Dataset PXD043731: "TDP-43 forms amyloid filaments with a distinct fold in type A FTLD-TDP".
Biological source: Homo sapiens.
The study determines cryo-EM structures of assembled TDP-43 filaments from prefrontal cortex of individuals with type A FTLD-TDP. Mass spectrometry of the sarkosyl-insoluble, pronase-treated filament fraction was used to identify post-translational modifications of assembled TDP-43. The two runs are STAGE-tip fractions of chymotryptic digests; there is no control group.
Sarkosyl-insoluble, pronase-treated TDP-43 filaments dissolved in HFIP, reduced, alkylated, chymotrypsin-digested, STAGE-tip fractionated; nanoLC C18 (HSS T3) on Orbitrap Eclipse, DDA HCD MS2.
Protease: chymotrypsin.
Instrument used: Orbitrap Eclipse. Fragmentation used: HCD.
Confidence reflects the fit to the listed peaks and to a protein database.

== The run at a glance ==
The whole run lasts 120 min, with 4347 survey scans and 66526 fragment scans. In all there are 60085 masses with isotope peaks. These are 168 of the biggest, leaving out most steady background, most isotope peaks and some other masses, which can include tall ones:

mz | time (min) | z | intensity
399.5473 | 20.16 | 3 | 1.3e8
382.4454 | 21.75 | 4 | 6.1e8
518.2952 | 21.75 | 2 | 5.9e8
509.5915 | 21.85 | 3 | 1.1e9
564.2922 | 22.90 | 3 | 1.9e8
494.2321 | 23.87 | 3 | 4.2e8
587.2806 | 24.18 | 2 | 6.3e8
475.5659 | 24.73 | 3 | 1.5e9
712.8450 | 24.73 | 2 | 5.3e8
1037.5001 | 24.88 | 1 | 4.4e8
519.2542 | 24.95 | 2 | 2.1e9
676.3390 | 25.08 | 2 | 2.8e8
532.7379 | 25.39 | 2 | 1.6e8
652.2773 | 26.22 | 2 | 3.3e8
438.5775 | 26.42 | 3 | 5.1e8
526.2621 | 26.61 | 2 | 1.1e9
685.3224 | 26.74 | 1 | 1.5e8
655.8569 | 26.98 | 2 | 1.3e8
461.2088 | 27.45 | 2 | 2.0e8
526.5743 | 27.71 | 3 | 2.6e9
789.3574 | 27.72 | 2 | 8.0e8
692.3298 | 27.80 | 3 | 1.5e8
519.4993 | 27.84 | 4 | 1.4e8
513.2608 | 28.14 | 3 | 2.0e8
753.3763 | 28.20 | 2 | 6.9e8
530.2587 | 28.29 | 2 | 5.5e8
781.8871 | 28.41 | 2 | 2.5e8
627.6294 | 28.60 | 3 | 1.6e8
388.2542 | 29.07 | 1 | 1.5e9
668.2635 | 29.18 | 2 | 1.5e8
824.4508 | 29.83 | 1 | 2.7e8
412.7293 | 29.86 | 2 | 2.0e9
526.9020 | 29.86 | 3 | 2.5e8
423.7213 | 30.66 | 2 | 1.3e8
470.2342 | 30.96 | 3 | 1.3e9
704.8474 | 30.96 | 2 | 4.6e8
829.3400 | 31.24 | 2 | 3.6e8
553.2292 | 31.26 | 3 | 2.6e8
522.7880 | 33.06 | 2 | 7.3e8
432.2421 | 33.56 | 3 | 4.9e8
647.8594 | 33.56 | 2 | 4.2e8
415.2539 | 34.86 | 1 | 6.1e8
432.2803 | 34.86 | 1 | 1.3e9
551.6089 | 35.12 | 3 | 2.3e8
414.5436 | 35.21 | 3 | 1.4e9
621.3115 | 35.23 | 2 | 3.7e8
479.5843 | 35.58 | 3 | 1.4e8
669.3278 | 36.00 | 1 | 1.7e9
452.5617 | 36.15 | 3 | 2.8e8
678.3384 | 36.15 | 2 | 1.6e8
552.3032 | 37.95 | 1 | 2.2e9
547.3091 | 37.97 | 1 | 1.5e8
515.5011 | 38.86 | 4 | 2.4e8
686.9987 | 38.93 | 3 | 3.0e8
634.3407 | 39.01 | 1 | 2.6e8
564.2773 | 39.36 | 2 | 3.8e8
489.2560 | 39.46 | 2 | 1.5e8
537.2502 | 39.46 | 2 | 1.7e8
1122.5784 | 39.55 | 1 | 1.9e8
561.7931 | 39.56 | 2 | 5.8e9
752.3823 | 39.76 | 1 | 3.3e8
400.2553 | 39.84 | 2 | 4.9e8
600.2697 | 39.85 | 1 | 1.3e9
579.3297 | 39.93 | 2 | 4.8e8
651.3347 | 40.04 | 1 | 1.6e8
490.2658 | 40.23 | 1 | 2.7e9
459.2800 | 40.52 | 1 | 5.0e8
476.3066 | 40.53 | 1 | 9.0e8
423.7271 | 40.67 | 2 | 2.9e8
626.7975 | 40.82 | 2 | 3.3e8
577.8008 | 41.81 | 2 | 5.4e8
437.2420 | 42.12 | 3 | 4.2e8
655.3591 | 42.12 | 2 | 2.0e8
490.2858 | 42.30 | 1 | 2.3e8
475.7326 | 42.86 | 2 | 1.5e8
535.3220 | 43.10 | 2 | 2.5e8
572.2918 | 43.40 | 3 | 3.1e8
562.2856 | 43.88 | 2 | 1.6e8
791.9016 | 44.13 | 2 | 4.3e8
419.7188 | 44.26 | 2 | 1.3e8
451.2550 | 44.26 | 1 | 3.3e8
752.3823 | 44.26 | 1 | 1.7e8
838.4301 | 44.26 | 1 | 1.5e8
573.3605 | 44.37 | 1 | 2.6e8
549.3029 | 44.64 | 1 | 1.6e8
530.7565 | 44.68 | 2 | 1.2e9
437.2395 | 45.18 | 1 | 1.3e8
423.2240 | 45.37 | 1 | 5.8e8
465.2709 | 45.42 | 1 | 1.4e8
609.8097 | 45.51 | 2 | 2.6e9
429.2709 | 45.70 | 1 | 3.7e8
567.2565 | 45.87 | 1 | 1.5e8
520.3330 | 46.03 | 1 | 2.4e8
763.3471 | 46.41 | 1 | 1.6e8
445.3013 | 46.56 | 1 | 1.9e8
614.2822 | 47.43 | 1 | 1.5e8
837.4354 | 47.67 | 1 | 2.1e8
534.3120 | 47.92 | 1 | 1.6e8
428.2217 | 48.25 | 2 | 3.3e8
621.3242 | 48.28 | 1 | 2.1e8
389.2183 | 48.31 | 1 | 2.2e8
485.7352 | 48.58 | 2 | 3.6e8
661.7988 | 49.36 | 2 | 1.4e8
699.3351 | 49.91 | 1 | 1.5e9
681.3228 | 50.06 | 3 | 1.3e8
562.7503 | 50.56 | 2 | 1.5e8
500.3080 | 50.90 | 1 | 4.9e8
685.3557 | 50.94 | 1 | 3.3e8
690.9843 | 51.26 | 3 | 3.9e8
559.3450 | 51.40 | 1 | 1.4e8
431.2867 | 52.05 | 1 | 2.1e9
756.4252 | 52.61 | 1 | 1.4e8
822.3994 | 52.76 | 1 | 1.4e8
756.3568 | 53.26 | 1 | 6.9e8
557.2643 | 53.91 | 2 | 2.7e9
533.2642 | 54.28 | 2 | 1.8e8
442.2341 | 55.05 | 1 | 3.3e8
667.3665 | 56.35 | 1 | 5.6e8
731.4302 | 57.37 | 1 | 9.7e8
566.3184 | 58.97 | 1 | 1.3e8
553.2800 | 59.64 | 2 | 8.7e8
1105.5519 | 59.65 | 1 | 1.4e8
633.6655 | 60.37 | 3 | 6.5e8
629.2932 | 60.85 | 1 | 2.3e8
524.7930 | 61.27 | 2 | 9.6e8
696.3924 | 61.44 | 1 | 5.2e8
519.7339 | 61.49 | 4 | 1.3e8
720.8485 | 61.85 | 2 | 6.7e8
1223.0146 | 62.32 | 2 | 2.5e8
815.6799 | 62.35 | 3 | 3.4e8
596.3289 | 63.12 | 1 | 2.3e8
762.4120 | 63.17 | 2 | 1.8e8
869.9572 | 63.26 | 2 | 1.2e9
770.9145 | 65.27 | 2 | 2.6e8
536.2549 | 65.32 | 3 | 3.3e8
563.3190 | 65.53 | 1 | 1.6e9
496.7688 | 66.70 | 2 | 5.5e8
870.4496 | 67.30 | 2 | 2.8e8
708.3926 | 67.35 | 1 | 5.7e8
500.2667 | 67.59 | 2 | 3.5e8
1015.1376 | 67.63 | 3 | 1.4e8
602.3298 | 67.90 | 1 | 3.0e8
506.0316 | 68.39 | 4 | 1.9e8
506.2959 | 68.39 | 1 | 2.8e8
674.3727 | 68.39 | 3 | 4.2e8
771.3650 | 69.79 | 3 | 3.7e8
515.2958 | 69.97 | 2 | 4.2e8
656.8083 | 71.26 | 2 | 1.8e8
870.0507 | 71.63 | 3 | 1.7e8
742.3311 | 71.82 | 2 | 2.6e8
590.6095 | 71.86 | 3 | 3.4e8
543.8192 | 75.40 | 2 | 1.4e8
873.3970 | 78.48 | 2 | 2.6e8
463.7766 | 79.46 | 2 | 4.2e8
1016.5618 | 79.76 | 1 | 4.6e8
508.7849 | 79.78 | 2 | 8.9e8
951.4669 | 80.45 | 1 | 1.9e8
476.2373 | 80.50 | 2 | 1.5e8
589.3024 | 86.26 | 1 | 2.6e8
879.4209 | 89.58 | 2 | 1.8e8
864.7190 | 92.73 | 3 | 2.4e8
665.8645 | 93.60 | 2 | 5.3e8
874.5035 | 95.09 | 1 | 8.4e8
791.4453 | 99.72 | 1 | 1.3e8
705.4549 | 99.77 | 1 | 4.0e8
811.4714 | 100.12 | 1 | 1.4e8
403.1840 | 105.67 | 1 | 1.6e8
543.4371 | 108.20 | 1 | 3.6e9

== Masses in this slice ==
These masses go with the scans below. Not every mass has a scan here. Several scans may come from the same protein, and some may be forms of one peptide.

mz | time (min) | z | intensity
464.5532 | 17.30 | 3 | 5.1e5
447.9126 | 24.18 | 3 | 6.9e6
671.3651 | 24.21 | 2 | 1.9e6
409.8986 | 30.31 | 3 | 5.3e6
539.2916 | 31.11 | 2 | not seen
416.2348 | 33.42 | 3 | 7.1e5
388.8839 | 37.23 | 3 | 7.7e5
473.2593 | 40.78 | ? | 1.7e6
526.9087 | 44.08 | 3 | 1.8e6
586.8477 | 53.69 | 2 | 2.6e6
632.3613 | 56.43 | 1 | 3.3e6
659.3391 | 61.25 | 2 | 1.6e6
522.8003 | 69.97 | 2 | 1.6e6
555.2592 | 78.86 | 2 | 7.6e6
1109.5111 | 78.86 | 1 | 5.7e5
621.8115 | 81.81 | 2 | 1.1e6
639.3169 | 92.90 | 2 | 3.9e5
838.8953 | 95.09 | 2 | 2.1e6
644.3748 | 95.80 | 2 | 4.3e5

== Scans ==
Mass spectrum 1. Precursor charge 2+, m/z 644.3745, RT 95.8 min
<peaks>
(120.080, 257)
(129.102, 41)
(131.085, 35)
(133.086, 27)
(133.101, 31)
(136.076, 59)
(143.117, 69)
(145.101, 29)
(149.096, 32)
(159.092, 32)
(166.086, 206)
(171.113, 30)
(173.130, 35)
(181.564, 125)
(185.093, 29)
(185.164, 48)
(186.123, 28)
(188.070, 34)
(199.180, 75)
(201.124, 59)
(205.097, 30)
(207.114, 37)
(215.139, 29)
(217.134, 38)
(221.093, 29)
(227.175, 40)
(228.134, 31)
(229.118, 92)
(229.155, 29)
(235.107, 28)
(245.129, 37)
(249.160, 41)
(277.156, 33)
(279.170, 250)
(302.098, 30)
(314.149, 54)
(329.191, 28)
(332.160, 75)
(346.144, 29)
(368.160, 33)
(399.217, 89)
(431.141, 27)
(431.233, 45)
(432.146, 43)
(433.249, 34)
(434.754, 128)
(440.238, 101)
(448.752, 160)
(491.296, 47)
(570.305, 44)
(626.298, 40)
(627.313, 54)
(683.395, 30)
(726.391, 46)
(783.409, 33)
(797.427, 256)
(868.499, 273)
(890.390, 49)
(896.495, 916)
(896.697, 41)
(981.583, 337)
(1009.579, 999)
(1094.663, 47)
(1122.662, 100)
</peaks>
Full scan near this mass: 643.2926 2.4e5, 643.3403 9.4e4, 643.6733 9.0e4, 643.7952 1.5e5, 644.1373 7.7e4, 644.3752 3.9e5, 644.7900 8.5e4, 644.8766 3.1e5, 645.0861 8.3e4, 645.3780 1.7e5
Top candidate: GLQDRLNVIIF
Match confidence: very high
Also possible: none close
Peak annotations:
- imm. F, 120.080
- a2, 143.117
- y1, 166.086
- b2, 171.113
- internal II-CO, 199.180
- internal II, 227.175
- internal LN, 228.134
- y2, 279.170
- b7++, 399.217
- b8-NH3++, 440.238
- b8++, 448.752
- b5, 570.305
- b7, 797.427
- a8, 868.499
- b8, 896.495
- a9, 981.583
- b9, 1009.579
- a10, 1094.663
- b10, 1122.662

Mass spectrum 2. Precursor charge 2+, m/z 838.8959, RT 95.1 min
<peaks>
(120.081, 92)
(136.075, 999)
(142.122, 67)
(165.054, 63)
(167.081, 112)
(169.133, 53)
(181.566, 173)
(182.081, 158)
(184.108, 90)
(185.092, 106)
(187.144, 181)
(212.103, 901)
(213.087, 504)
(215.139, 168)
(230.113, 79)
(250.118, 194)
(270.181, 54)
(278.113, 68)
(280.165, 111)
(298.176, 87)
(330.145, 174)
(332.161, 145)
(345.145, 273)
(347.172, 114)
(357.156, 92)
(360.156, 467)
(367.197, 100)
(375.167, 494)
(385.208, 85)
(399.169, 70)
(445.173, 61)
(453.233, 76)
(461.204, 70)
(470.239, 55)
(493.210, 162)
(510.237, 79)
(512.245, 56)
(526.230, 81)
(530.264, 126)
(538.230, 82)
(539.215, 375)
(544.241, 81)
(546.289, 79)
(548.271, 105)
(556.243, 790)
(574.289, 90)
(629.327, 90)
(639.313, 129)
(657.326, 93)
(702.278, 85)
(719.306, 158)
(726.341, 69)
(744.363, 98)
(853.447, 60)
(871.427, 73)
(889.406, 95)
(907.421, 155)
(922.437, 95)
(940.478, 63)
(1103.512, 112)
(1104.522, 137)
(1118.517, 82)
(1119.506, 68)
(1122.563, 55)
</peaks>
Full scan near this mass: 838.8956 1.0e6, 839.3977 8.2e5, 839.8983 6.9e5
Top candidate: LTPDFPSLSYPNYY
Match confidence: high
Also possible: none close
Peak annotations:
- imm. F, 120.081
- imm. Y, 136.075
- y1, 182.081
- a2, 187.144
- b2, 215.139
- internal PSL-H2O, 280.165
- internal PSL, 298.176
- internal FPS, 332.161
- y2, 345.145
- internal PDF, 360.156
- internal YPN, 375.167
- internal PSLS, 385.208
- internal TPDF, 461.204
- y4-H2O, 538.230
- y4-NH3, 539.215
- internal PDFPS, 544.241
- internal PSLSY, 548.271
- y4, 556.243
- b5, 574.289
- internal PDFPSL, 657.326
- y5-NH3, 702.278
- y5, 719.306
- b8-H2O, 853.447
- b9-H2O, 940.478
- y9, 1103.512
- y9 isotope, 1104.522

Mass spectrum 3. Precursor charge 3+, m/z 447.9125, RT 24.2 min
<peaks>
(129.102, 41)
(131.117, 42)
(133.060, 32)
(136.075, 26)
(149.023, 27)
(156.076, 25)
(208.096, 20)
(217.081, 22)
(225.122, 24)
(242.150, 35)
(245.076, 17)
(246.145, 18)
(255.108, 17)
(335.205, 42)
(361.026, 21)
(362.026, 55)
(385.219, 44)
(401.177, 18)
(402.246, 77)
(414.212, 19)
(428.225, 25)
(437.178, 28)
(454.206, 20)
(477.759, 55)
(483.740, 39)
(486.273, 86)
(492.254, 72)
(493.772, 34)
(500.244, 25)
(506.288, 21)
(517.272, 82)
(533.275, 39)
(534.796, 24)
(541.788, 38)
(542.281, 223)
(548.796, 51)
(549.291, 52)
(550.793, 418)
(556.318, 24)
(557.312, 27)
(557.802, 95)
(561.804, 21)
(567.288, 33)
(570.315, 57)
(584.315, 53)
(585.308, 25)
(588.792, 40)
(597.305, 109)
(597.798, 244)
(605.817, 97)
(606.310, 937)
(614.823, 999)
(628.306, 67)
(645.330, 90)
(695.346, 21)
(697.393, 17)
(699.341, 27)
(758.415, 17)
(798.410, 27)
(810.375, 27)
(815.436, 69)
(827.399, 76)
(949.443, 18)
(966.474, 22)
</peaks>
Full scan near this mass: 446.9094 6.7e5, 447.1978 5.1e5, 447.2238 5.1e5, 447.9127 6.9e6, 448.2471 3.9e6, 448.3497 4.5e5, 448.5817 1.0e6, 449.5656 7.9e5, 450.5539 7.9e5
Top candidate: IQERGLQDRLN
Match confidence: very high
Also possible: none close
Peak annotations:
- y1, 133.060
- b2-NH3, 225.122
- b2, 242.150
- y2, 246.145
- y3-NH3, 385.219
- y3, 402.246
- internal QER, 414.212
- y8-NH3++, 477.759
- y8++, 486.273
- y4-NH3, 500.244
- y4, 517.272
- y9-H2O++, 541.788
- y9-NH3++, 542.281
- b9++, 548.796
- y9++, 550.793
- a5, 556.318
- b5-NH3, 567.288
- b5, 584.315
- y10-H2O++, 605.817
- y10-NH3++, 606.310
- y10++, 614.823
- y5-NH3, 628.306
- y5, 645.330
- b6, 697.393
- y6, 758.415
- y7-NH3, 798.410
- y7, 815.436

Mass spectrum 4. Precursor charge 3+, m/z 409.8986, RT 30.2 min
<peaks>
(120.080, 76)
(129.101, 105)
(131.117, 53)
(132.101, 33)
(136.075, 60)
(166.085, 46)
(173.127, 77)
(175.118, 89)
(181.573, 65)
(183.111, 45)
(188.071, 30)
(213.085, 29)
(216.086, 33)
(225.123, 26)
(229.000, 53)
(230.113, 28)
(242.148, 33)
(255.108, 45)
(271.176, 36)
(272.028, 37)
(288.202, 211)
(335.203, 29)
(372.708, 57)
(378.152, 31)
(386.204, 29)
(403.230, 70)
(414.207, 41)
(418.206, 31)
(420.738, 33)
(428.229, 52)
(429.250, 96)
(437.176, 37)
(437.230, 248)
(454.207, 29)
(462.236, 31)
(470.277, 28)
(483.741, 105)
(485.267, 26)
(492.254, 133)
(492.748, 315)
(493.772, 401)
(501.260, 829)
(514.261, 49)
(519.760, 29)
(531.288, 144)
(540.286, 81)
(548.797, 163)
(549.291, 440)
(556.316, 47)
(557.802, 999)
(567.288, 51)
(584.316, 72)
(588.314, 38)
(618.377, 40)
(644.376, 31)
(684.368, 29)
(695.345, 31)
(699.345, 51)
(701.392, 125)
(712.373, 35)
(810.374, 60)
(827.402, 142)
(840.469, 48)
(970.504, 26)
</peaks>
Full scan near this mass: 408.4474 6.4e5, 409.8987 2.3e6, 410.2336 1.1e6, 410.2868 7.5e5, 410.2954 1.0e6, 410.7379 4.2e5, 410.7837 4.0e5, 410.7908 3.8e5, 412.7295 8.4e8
Against scan 3, the neutral mass is about 114.04 Da lighter. Shared peaks include that scan's b2, b5 and b9++. Shifted by that mass: scan 3's y2 to 132.101 (y1 here), y3 to 288.202 (y2 here), y4 to 403.230 (y3 here), y5 to 531.288 (y4 here), y6 to 644.376 (y5 here).
Top candidate: IQERGLQDRL
Match confidence: very high
Also possible: none close
Peak annotations:
- y1, 132.101
- b2-NH3, 225.123
- b2, 242.148
- y2-NH3, 271.176
- y2, 288.202
- y3-NH3, 386.204
- y3, 403.230
- internal QER, 414.207
- y7-NH3++, 420.738
- y7++, 429.250
- b8-NH3++, 462.236
- y8++, 493.772
- y4-NH3, 514.261
- y4, 531.288
- b9-NH3++, 540.286
- b9++, 548.797
- y9-NH3++, 549.291
- a5, 556.316
- y9++, 557.802
- b5-NH3, 567.288
- b5, 584.316
- y5, 644.376
- y6-NH3, 684.368
- y6, 701.392
- y7-NH3, 840.469

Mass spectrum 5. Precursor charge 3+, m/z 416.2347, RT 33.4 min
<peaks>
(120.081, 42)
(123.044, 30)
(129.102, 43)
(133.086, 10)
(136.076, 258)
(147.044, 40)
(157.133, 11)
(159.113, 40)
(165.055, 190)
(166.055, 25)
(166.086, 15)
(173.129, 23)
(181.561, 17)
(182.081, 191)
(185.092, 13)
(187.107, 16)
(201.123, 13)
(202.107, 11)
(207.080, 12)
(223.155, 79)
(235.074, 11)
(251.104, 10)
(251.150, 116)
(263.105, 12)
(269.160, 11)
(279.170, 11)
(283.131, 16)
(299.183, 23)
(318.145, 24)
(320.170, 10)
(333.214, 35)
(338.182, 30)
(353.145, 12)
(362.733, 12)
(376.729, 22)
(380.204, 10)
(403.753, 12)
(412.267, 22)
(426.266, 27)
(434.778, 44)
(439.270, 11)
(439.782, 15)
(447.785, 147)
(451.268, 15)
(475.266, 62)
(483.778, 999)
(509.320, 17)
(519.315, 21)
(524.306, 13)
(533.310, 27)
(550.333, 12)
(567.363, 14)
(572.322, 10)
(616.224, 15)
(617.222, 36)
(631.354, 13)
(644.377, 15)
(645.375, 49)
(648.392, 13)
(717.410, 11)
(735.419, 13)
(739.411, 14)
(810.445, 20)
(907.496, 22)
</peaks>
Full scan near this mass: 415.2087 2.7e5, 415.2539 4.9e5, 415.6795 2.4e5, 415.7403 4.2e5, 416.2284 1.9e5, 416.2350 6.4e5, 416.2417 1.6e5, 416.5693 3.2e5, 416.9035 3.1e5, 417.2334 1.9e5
Top candidate: RAAPIRSVDVY
Match confidence: very high
Also possible: none close
Peak annotations:
- imm. Y, 136.076
- internal SV-CO, 159.113
- y1, 182.081
- internal SV, 187.107
- b3, 299.183
- b6++, 333.214
- b7++, 376.729
- b8++, 426.266
- b9-NH3++, 475.266
- b9++, 483.778
- b5, 509.320
- b10-H2O++, 524.306
- b10++, 533.310
- b6-NH3, 648.392

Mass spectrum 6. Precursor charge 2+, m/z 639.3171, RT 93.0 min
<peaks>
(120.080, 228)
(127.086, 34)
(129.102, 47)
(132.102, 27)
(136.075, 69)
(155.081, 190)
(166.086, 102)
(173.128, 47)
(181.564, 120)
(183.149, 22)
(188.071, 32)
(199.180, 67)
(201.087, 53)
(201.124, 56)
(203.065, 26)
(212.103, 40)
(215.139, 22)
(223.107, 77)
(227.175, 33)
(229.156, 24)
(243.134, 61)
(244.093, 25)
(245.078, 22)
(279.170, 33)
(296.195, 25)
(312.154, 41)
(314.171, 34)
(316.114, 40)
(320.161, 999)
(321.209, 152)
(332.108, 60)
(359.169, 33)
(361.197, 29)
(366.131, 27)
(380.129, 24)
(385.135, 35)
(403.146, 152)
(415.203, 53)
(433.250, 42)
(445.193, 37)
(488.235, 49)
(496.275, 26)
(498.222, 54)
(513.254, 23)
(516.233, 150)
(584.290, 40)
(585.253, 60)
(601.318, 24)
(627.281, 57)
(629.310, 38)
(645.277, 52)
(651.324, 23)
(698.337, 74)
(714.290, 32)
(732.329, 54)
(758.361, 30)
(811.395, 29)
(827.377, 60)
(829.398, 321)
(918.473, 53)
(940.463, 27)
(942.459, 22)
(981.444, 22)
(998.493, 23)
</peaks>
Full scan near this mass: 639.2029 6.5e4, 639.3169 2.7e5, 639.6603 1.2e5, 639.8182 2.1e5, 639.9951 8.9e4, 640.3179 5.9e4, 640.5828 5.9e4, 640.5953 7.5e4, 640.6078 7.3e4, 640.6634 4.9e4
Top candidate: ISDEALESLPGF
Match confidence: very high
Also possible: none close
Peak annotations:
- imm. F, 120.080
- internal PG-CO, 127.086
- internal PG, 155.081
- y1, 166.086
- a2, 173.128
- internal EA, 201.087
- b2, 201.124
- internal SD, 203.065
- internal LE-CO, 215.139
- y2, 223.107
- internal LE, 243.134
- internal DE, 245.078
- internal EAL, 314.171
- internal DEA, 316.114
- y3, 320.161
- internal SDE, 332.108
- internal SDEA, 403.146
- y4, 433.250
- b4, 445.193
- a5, 488.235
- b5-H2O, 498.222
- b5, 516.233
- a6, 601.318
- b6, 629.310
- b7, 758.361
- b8-H2O, 827.377
- b9-H2O, 940.463

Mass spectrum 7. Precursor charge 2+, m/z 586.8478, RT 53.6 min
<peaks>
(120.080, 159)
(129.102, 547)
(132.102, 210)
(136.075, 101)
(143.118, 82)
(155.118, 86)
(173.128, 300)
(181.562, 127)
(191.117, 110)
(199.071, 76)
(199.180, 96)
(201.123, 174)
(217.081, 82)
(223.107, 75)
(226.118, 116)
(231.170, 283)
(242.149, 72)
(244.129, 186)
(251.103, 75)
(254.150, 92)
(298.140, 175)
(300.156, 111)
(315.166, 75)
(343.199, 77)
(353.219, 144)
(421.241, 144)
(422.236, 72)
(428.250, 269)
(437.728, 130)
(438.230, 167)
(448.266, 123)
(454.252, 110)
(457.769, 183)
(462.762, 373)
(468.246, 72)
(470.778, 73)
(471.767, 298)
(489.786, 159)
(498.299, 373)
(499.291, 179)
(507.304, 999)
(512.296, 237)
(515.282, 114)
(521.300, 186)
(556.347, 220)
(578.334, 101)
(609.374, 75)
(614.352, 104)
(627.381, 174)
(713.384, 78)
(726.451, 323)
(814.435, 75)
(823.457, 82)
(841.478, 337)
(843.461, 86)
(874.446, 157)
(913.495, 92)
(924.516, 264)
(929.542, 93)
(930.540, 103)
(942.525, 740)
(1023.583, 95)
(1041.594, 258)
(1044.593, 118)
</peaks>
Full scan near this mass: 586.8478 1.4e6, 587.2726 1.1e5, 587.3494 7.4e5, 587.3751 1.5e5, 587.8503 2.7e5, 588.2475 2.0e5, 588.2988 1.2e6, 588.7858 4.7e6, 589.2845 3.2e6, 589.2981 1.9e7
Top candidate: KDALKAVDTVL
Match confidence: very high
Also possible: none close
Peak annotations:
- y1, 132.102
- internal TV-CO, 173.128
- internal DT-H2O, 199.071
- internal TV, 201.123
- internal DT, 217.081
- b2-H2O, 226.118
- y2, 231.170
- b2, 244.129
- b3-NH3, 298.140
- internal DAL, 300.156
- b3, 315.166
- b8++, 421.241
- b4, 428.250
- b9-H2O++, 462.762
- b9++, 471.767
- b10-H2O++, 512.296
- b10++, 521.300
- b5, 556.347
- parent-NH3++, 578.334
- b6-H2O, 609.374
- b6, 627.381
- b7, 726.451
- b8, 841.478
- b9-H2O, 924.516
- b9, 942.525
- b10-H2O, 1023.583
- b10, 1041.594
- y10, 1044.593

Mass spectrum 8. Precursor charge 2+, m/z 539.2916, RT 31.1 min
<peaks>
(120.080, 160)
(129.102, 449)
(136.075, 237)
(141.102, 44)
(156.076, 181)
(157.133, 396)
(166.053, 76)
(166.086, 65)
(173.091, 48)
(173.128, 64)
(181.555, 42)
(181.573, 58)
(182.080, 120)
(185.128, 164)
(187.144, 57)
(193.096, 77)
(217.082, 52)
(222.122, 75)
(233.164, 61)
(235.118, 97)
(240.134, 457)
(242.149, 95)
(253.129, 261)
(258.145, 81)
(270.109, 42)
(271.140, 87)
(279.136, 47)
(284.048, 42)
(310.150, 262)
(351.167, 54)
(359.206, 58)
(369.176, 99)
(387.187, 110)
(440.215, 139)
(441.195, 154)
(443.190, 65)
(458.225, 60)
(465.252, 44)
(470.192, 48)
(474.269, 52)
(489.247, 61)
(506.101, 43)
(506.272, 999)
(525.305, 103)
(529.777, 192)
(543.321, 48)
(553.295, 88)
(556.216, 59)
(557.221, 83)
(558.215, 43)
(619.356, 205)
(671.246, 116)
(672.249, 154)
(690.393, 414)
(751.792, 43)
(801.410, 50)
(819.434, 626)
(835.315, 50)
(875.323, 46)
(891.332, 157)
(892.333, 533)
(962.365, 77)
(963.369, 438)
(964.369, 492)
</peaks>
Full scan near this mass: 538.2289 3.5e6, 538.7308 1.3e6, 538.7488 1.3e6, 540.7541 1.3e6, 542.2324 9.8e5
Top candidate: EKEAIPSRF isolated at M+1
Match confidence: very high
Also possible: none close
Peak annotations:
- imm. F, 120.080
- internal AI-CO, 157.133
- y1, 166.086
- internal AI, 185.128
- b2-H2O, 240.134
- b2, 258.145
- b3-H2O, 369.176
- b3, 387.187
- b4-H2O, 440.215
- b4-NH3, 441.195
- b4, 458.225
- y8++, 474.269
- y4-NH3, 489.247
- y4, 506.272
- b5-H2O, 553.295
- y5, 619.356
- y6, 690.393
- y7, 819.434

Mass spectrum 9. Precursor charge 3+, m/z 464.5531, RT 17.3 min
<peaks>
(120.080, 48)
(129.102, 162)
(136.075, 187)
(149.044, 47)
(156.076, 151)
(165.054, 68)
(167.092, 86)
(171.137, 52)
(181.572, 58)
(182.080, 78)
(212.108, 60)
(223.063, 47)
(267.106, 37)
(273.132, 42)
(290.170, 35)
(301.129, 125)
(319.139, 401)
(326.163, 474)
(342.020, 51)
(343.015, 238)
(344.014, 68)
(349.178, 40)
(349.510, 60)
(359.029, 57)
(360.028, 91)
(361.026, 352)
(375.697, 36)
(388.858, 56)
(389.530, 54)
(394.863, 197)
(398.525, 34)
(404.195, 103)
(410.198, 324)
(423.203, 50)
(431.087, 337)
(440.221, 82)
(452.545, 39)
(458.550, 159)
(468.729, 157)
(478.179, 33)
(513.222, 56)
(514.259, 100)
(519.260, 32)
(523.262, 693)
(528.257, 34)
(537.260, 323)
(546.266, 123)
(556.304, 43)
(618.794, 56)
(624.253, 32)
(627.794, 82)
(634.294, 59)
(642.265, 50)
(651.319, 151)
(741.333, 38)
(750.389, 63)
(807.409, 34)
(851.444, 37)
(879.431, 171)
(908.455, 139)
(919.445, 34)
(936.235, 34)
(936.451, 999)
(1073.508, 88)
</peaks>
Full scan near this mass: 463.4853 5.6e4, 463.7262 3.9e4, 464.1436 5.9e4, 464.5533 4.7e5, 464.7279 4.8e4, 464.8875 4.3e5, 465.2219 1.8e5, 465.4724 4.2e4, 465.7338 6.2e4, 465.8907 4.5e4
Top candidate: HERIDVEGHHY
Match confidence: very high
Also possible: none close
Peak annotations:
- imm. Y, 136.075
- y1, 182.080
- b3++, 212.108
- b2, 267.106
- y2-H2O, 301.129
- y2, 319.139
- b5++, 326.163
- b6++, 375.697
- b3, 423.203
- b7++, 440.221
- parent-H2O+++, 458.550
- b8++, 468.729
- y4, 513.222
- internal ERID, 514.259
- b4-NH3, 519.260
- b9-H2O++, 528.257
- b9++, 537.260
- y10-H2O++, 618.794
- y5-H2O, 624.253
- y10++, 627.794
- b5-NH3, 634.294
- y5, 642.265
- b5, 651.319
- y6, 741.333
- b6, 750.389
- b7, 879.431
- a8, 908.455
- b8, 936.451
- b9, 1073.508

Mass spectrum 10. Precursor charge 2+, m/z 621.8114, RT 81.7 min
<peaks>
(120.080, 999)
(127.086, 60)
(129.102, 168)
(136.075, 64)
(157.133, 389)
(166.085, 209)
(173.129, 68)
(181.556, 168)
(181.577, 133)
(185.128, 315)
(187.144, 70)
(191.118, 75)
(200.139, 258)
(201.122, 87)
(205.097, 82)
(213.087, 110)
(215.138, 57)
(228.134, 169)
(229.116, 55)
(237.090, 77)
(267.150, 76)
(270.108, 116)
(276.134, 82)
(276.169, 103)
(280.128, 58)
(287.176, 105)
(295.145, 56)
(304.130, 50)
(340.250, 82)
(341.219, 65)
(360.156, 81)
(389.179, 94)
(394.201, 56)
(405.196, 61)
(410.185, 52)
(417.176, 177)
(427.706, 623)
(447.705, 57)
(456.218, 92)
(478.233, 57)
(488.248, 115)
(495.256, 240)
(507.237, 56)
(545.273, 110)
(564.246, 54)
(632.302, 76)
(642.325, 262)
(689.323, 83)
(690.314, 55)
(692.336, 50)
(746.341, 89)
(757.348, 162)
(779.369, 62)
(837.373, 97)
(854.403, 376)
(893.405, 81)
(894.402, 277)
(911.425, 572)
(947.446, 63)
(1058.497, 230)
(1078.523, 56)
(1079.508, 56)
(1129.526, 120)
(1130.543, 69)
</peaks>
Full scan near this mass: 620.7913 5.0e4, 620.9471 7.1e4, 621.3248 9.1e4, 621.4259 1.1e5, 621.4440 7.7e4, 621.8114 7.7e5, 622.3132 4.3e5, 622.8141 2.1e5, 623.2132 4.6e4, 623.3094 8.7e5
Top candidate: LAFGPDFKSNF
Match confidence: very high
Also possible: none close
Peak annotations:
- imm. F, 120.080
- a2, 157.133
- y1, 166.085
- b2, 185.128
- internal FG, 205.097
- internal PD, 213.087
- internal GPD, 270.108
- internal AFG, 276.134
- internal FK, 276.169
- y2, 280.128
- internal PDF, 360.156
- internal FGPD, 417.176
- y7++, 427.706
- y8-NH3++, 447.705
- y8++, 456.218
- y4-NH3, 478.233
- internal PDFK, 488.248
- y4, 495.256
- y5, 642.325
- internal PDFKSN, 689.323
- y6, 757.348
- y7-NH3, 837.373
- y7, 854.403
- y8-H2O, 893.405
- y8-NH3, 894.402
- y8, 911.425
- y9, 1058.497
- y10, 1129.526

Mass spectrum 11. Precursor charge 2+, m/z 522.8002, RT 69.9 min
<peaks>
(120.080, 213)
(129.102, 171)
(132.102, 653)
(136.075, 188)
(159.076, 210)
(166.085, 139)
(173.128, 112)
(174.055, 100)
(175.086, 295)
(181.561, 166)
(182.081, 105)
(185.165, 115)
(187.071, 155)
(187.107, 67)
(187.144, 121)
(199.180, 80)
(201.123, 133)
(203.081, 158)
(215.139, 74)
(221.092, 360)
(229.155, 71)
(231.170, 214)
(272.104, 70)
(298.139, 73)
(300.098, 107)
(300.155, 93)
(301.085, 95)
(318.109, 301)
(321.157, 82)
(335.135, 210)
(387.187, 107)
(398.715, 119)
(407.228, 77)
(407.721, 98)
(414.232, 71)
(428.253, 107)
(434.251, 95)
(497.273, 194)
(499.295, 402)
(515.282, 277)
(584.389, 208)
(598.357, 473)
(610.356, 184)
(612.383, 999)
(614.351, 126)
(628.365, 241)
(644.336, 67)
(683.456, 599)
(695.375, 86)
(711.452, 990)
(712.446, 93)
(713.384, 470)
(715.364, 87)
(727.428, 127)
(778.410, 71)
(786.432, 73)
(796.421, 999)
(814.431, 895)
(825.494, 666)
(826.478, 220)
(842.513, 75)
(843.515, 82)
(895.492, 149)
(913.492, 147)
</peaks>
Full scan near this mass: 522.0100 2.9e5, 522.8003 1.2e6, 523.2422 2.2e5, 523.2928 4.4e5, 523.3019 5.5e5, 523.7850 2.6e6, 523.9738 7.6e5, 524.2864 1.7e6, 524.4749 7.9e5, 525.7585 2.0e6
Relative to scan 7, this peptide measures about 128.10 Da lighter. The peaks in common include scan 7's y1 and y2. Shifted by that mass: that scan's b3 to 187.071 (b2 here), b4 to 300.155 (b3 here), b5 to 428.253 (b4 here), b7 to 598.357 (b6 here), b8 to 713.384 (b7 here).
Top candidate: DALKAVDTVL
Match confidence: very high
Also possible: none close
Peak annotations:
- y1, 132.102
- a2, 159.076
- b2, 187.071
- y2, 231.170
- b3, 300.155
- internal AVDT, 387.187
- b8-H2O++, 398.715
- b8++, 407.721
- internal KAVD, 414.232
- b4, 428.253
- b6, 598.357
- b7-H2O, 695.375
- b7, 713.384
- y7-H2O, 727.428
- a8, 786.432
- b8-H2O, 796.421
- b8, 814.431
- b9-H2O, 895.492
- b9, 913.492

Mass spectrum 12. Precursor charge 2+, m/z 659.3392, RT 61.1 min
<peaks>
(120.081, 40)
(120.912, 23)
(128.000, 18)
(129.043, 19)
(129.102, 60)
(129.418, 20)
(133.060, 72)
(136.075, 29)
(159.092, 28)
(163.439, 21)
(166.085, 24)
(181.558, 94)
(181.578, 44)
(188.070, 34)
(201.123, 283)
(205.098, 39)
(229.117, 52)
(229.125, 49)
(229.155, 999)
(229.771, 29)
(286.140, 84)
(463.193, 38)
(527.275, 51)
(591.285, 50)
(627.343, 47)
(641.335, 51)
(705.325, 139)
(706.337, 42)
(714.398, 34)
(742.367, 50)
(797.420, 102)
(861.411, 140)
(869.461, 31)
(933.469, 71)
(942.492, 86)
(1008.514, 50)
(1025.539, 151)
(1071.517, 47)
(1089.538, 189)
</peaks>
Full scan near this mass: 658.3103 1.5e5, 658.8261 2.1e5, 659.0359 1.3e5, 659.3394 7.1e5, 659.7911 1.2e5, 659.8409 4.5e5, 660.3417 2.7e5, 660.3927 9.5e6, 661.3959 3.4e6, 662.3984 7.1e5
Top candidate: DIGVNKDSLM[+15.9949]PL
Match confidence: very high
Also possible: none close
Peak annotations:
- a2, 201.123
- b2, 229.117
- y2, 229.155
- b3, 286.140
- b6, 627.343
- b7, 742.367
- y8, 933.469
- b9, 942.492
- b10-H2O, 1071.517
- b10, 1089.538

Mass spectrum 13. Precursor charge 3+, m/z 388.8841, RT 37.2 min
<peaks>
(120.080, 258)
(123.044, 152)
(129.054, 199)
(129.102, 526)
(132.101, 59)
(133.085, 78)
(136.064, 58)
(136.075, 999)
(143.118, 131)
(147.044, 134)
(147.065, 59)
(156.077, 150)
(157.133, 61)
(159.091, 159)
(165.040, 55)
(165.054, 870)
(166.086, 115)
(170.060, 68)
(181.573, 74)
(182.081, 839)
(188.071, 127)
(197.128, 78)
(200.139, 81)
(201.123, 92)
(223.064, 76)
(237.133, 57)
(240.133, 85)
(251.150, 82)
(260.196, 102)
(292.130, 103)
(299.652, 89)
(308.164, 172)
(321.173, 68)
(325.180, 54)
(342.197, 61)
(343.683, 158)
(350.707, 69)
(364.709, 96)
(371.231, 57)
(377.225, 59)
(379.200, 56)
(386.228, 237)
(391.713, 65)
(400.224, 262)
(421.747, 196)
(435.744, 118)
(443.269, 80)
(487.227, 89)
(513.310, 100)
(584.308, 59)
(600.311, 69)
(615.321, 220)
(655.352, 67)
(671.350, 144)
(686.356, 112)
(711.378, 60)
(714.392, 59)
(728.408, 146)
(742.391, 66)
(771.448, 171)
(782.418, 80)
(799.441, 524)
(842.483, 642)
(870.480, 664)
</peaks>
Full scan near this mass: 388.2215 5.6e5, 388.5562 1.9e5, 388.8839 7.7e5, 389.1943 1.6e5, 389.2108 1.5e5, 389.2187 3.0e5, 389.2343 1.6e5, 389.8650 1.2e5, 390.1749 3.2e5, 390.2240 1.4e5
Top candidate: KSGRADLAAIY
Match confidence: high
Also possible: none close
Peak annotations:
- imm. Y, 136.075
- y1, 182.081
- b6-NH3++, 299.652
- b6++, 308.164
- b7++, 364.709
- b8-NH3++, 391.713
- b8++, 400.224
- b9++, 435.744
- b6, 615.321
- b7-NH3, 711.378
- b7, 728.408
- a8, 771.448
- b8-NH3, 782.418
- b8, 799.441
- a9, 842.483
- b9, 870.480

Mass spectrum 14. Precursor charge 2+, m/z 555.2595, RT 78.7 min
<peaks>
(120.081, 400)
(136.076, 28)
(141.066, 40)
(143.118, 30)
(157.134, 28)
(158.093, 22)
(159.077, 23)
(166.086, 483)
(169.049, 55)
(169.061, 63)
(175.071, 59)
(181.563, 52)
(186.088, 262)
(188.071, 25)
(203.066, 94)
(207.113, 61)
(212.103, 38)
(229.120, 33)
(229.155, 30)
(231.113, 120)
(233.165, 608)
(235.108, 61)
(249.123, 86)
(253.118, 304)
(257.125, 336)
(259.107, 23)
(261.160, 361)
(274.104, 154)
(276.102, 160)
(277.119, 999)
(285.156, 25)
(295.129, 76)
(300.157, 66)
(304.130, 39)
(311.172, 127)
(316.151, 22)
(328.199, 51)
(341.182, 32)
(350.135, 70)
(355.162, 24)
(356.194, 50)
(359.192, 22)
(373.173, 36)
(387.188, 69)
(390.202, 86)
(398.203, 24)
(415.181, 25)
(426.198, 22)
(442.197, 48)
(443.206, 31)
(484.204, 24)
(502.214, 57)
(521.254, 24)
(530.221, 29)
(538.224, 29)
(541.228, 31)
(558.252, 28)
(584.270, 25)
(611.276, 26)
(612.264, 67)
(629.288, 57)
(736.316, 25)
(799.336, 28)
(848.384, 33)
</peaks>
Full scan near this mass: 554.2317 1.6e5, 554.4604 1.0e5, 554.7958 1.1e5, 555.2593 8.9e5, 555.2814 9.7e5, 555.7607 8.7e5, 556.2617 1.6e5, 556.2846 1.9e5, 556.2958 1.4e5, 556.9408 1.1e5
Top candidate: ANAVSDALDSF
Match confidence: very high
Also possible: none close
Peak annotations:
- imm. F, 120.081
- a2, 158.093
- y1, 166.086
- b2-NH3, 169.061
- b2, 186.088
- y2-H2O, 235.108
- y2, 253.118
- b3, 257.125
- internal SDA, 274.104
- internal NAV, 285.156
- internal DAL, 300.157
- internal LDS, 316.151
- a4, 328.199
- y3-H2O, 350.135
- b4, 356.194
- internal AVSD, 373.173
- internal SDAL, 387.188
- internal DALD, 415.181
- b5-NH3, 426.198
- b6-NH3, 541.228
- b6, 558.252
- b7-H2O, 611.276
- b7-NH3, 612.264
- b7, 629.288
- y7-H2O, 736.316

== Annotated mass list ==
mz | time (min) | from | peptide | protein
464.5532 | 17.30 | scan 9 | HERIDVEGHHY | ENPP6
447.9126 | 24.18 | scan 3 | IQERGLQDRLN | ENPP6
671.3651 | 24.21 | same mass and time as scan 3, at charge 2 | IQERGLQDRLN | ENPP6
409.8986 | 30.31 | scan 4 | IQERGLQDRL | ENPP6
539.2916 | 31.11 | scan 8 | EKEAIPSRF isolated at M+1 | ENPP6
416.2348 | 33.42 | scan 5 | RAAPIRSVDVY | ENPP6
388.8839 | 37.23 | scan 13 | KSGRADLAAIY | ENPP6
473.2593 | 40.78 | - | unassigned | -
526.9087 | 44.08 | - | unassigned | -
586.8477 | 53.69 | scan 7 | KDALKAVDTVL | ENPP6
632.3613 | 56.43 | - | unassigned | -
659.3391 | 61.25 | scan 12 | DIGVNKDSLM[+15.9949]PL | ENPP6
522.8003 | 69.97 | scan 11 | DALKAVDTVL | ENPP6
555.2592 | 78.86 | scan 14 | ANAVSDALDSF | ENPP6
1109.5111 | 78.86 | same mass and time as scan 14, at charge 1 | ANAVSDALDSF | ENPP6
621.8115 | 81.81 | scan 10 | LAFGPDFKSNF | ENPP6
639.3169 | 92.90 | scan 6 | ISDEALESLPGF | ENPP6
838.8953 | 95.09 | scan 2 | LTPDFPSLSYPNYY | ENPP6
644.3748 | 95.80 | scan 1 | GLQDRLNVIIF | ENPP6

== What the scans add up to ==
- Scans 1, 2, 3, 4, 5, 6, 7, 8, 9, 10, 11, 12, 13 and 14: 14 peptides of Glycerophosphocholine cholinephosphodiesterase ENPP6 (ENPP6, Q6UWR7). These scans cover residues 39-50, 63-76, 104-115, 167-199, 207-217, 224-238, 300-308 and 368-389 of its 440 residues.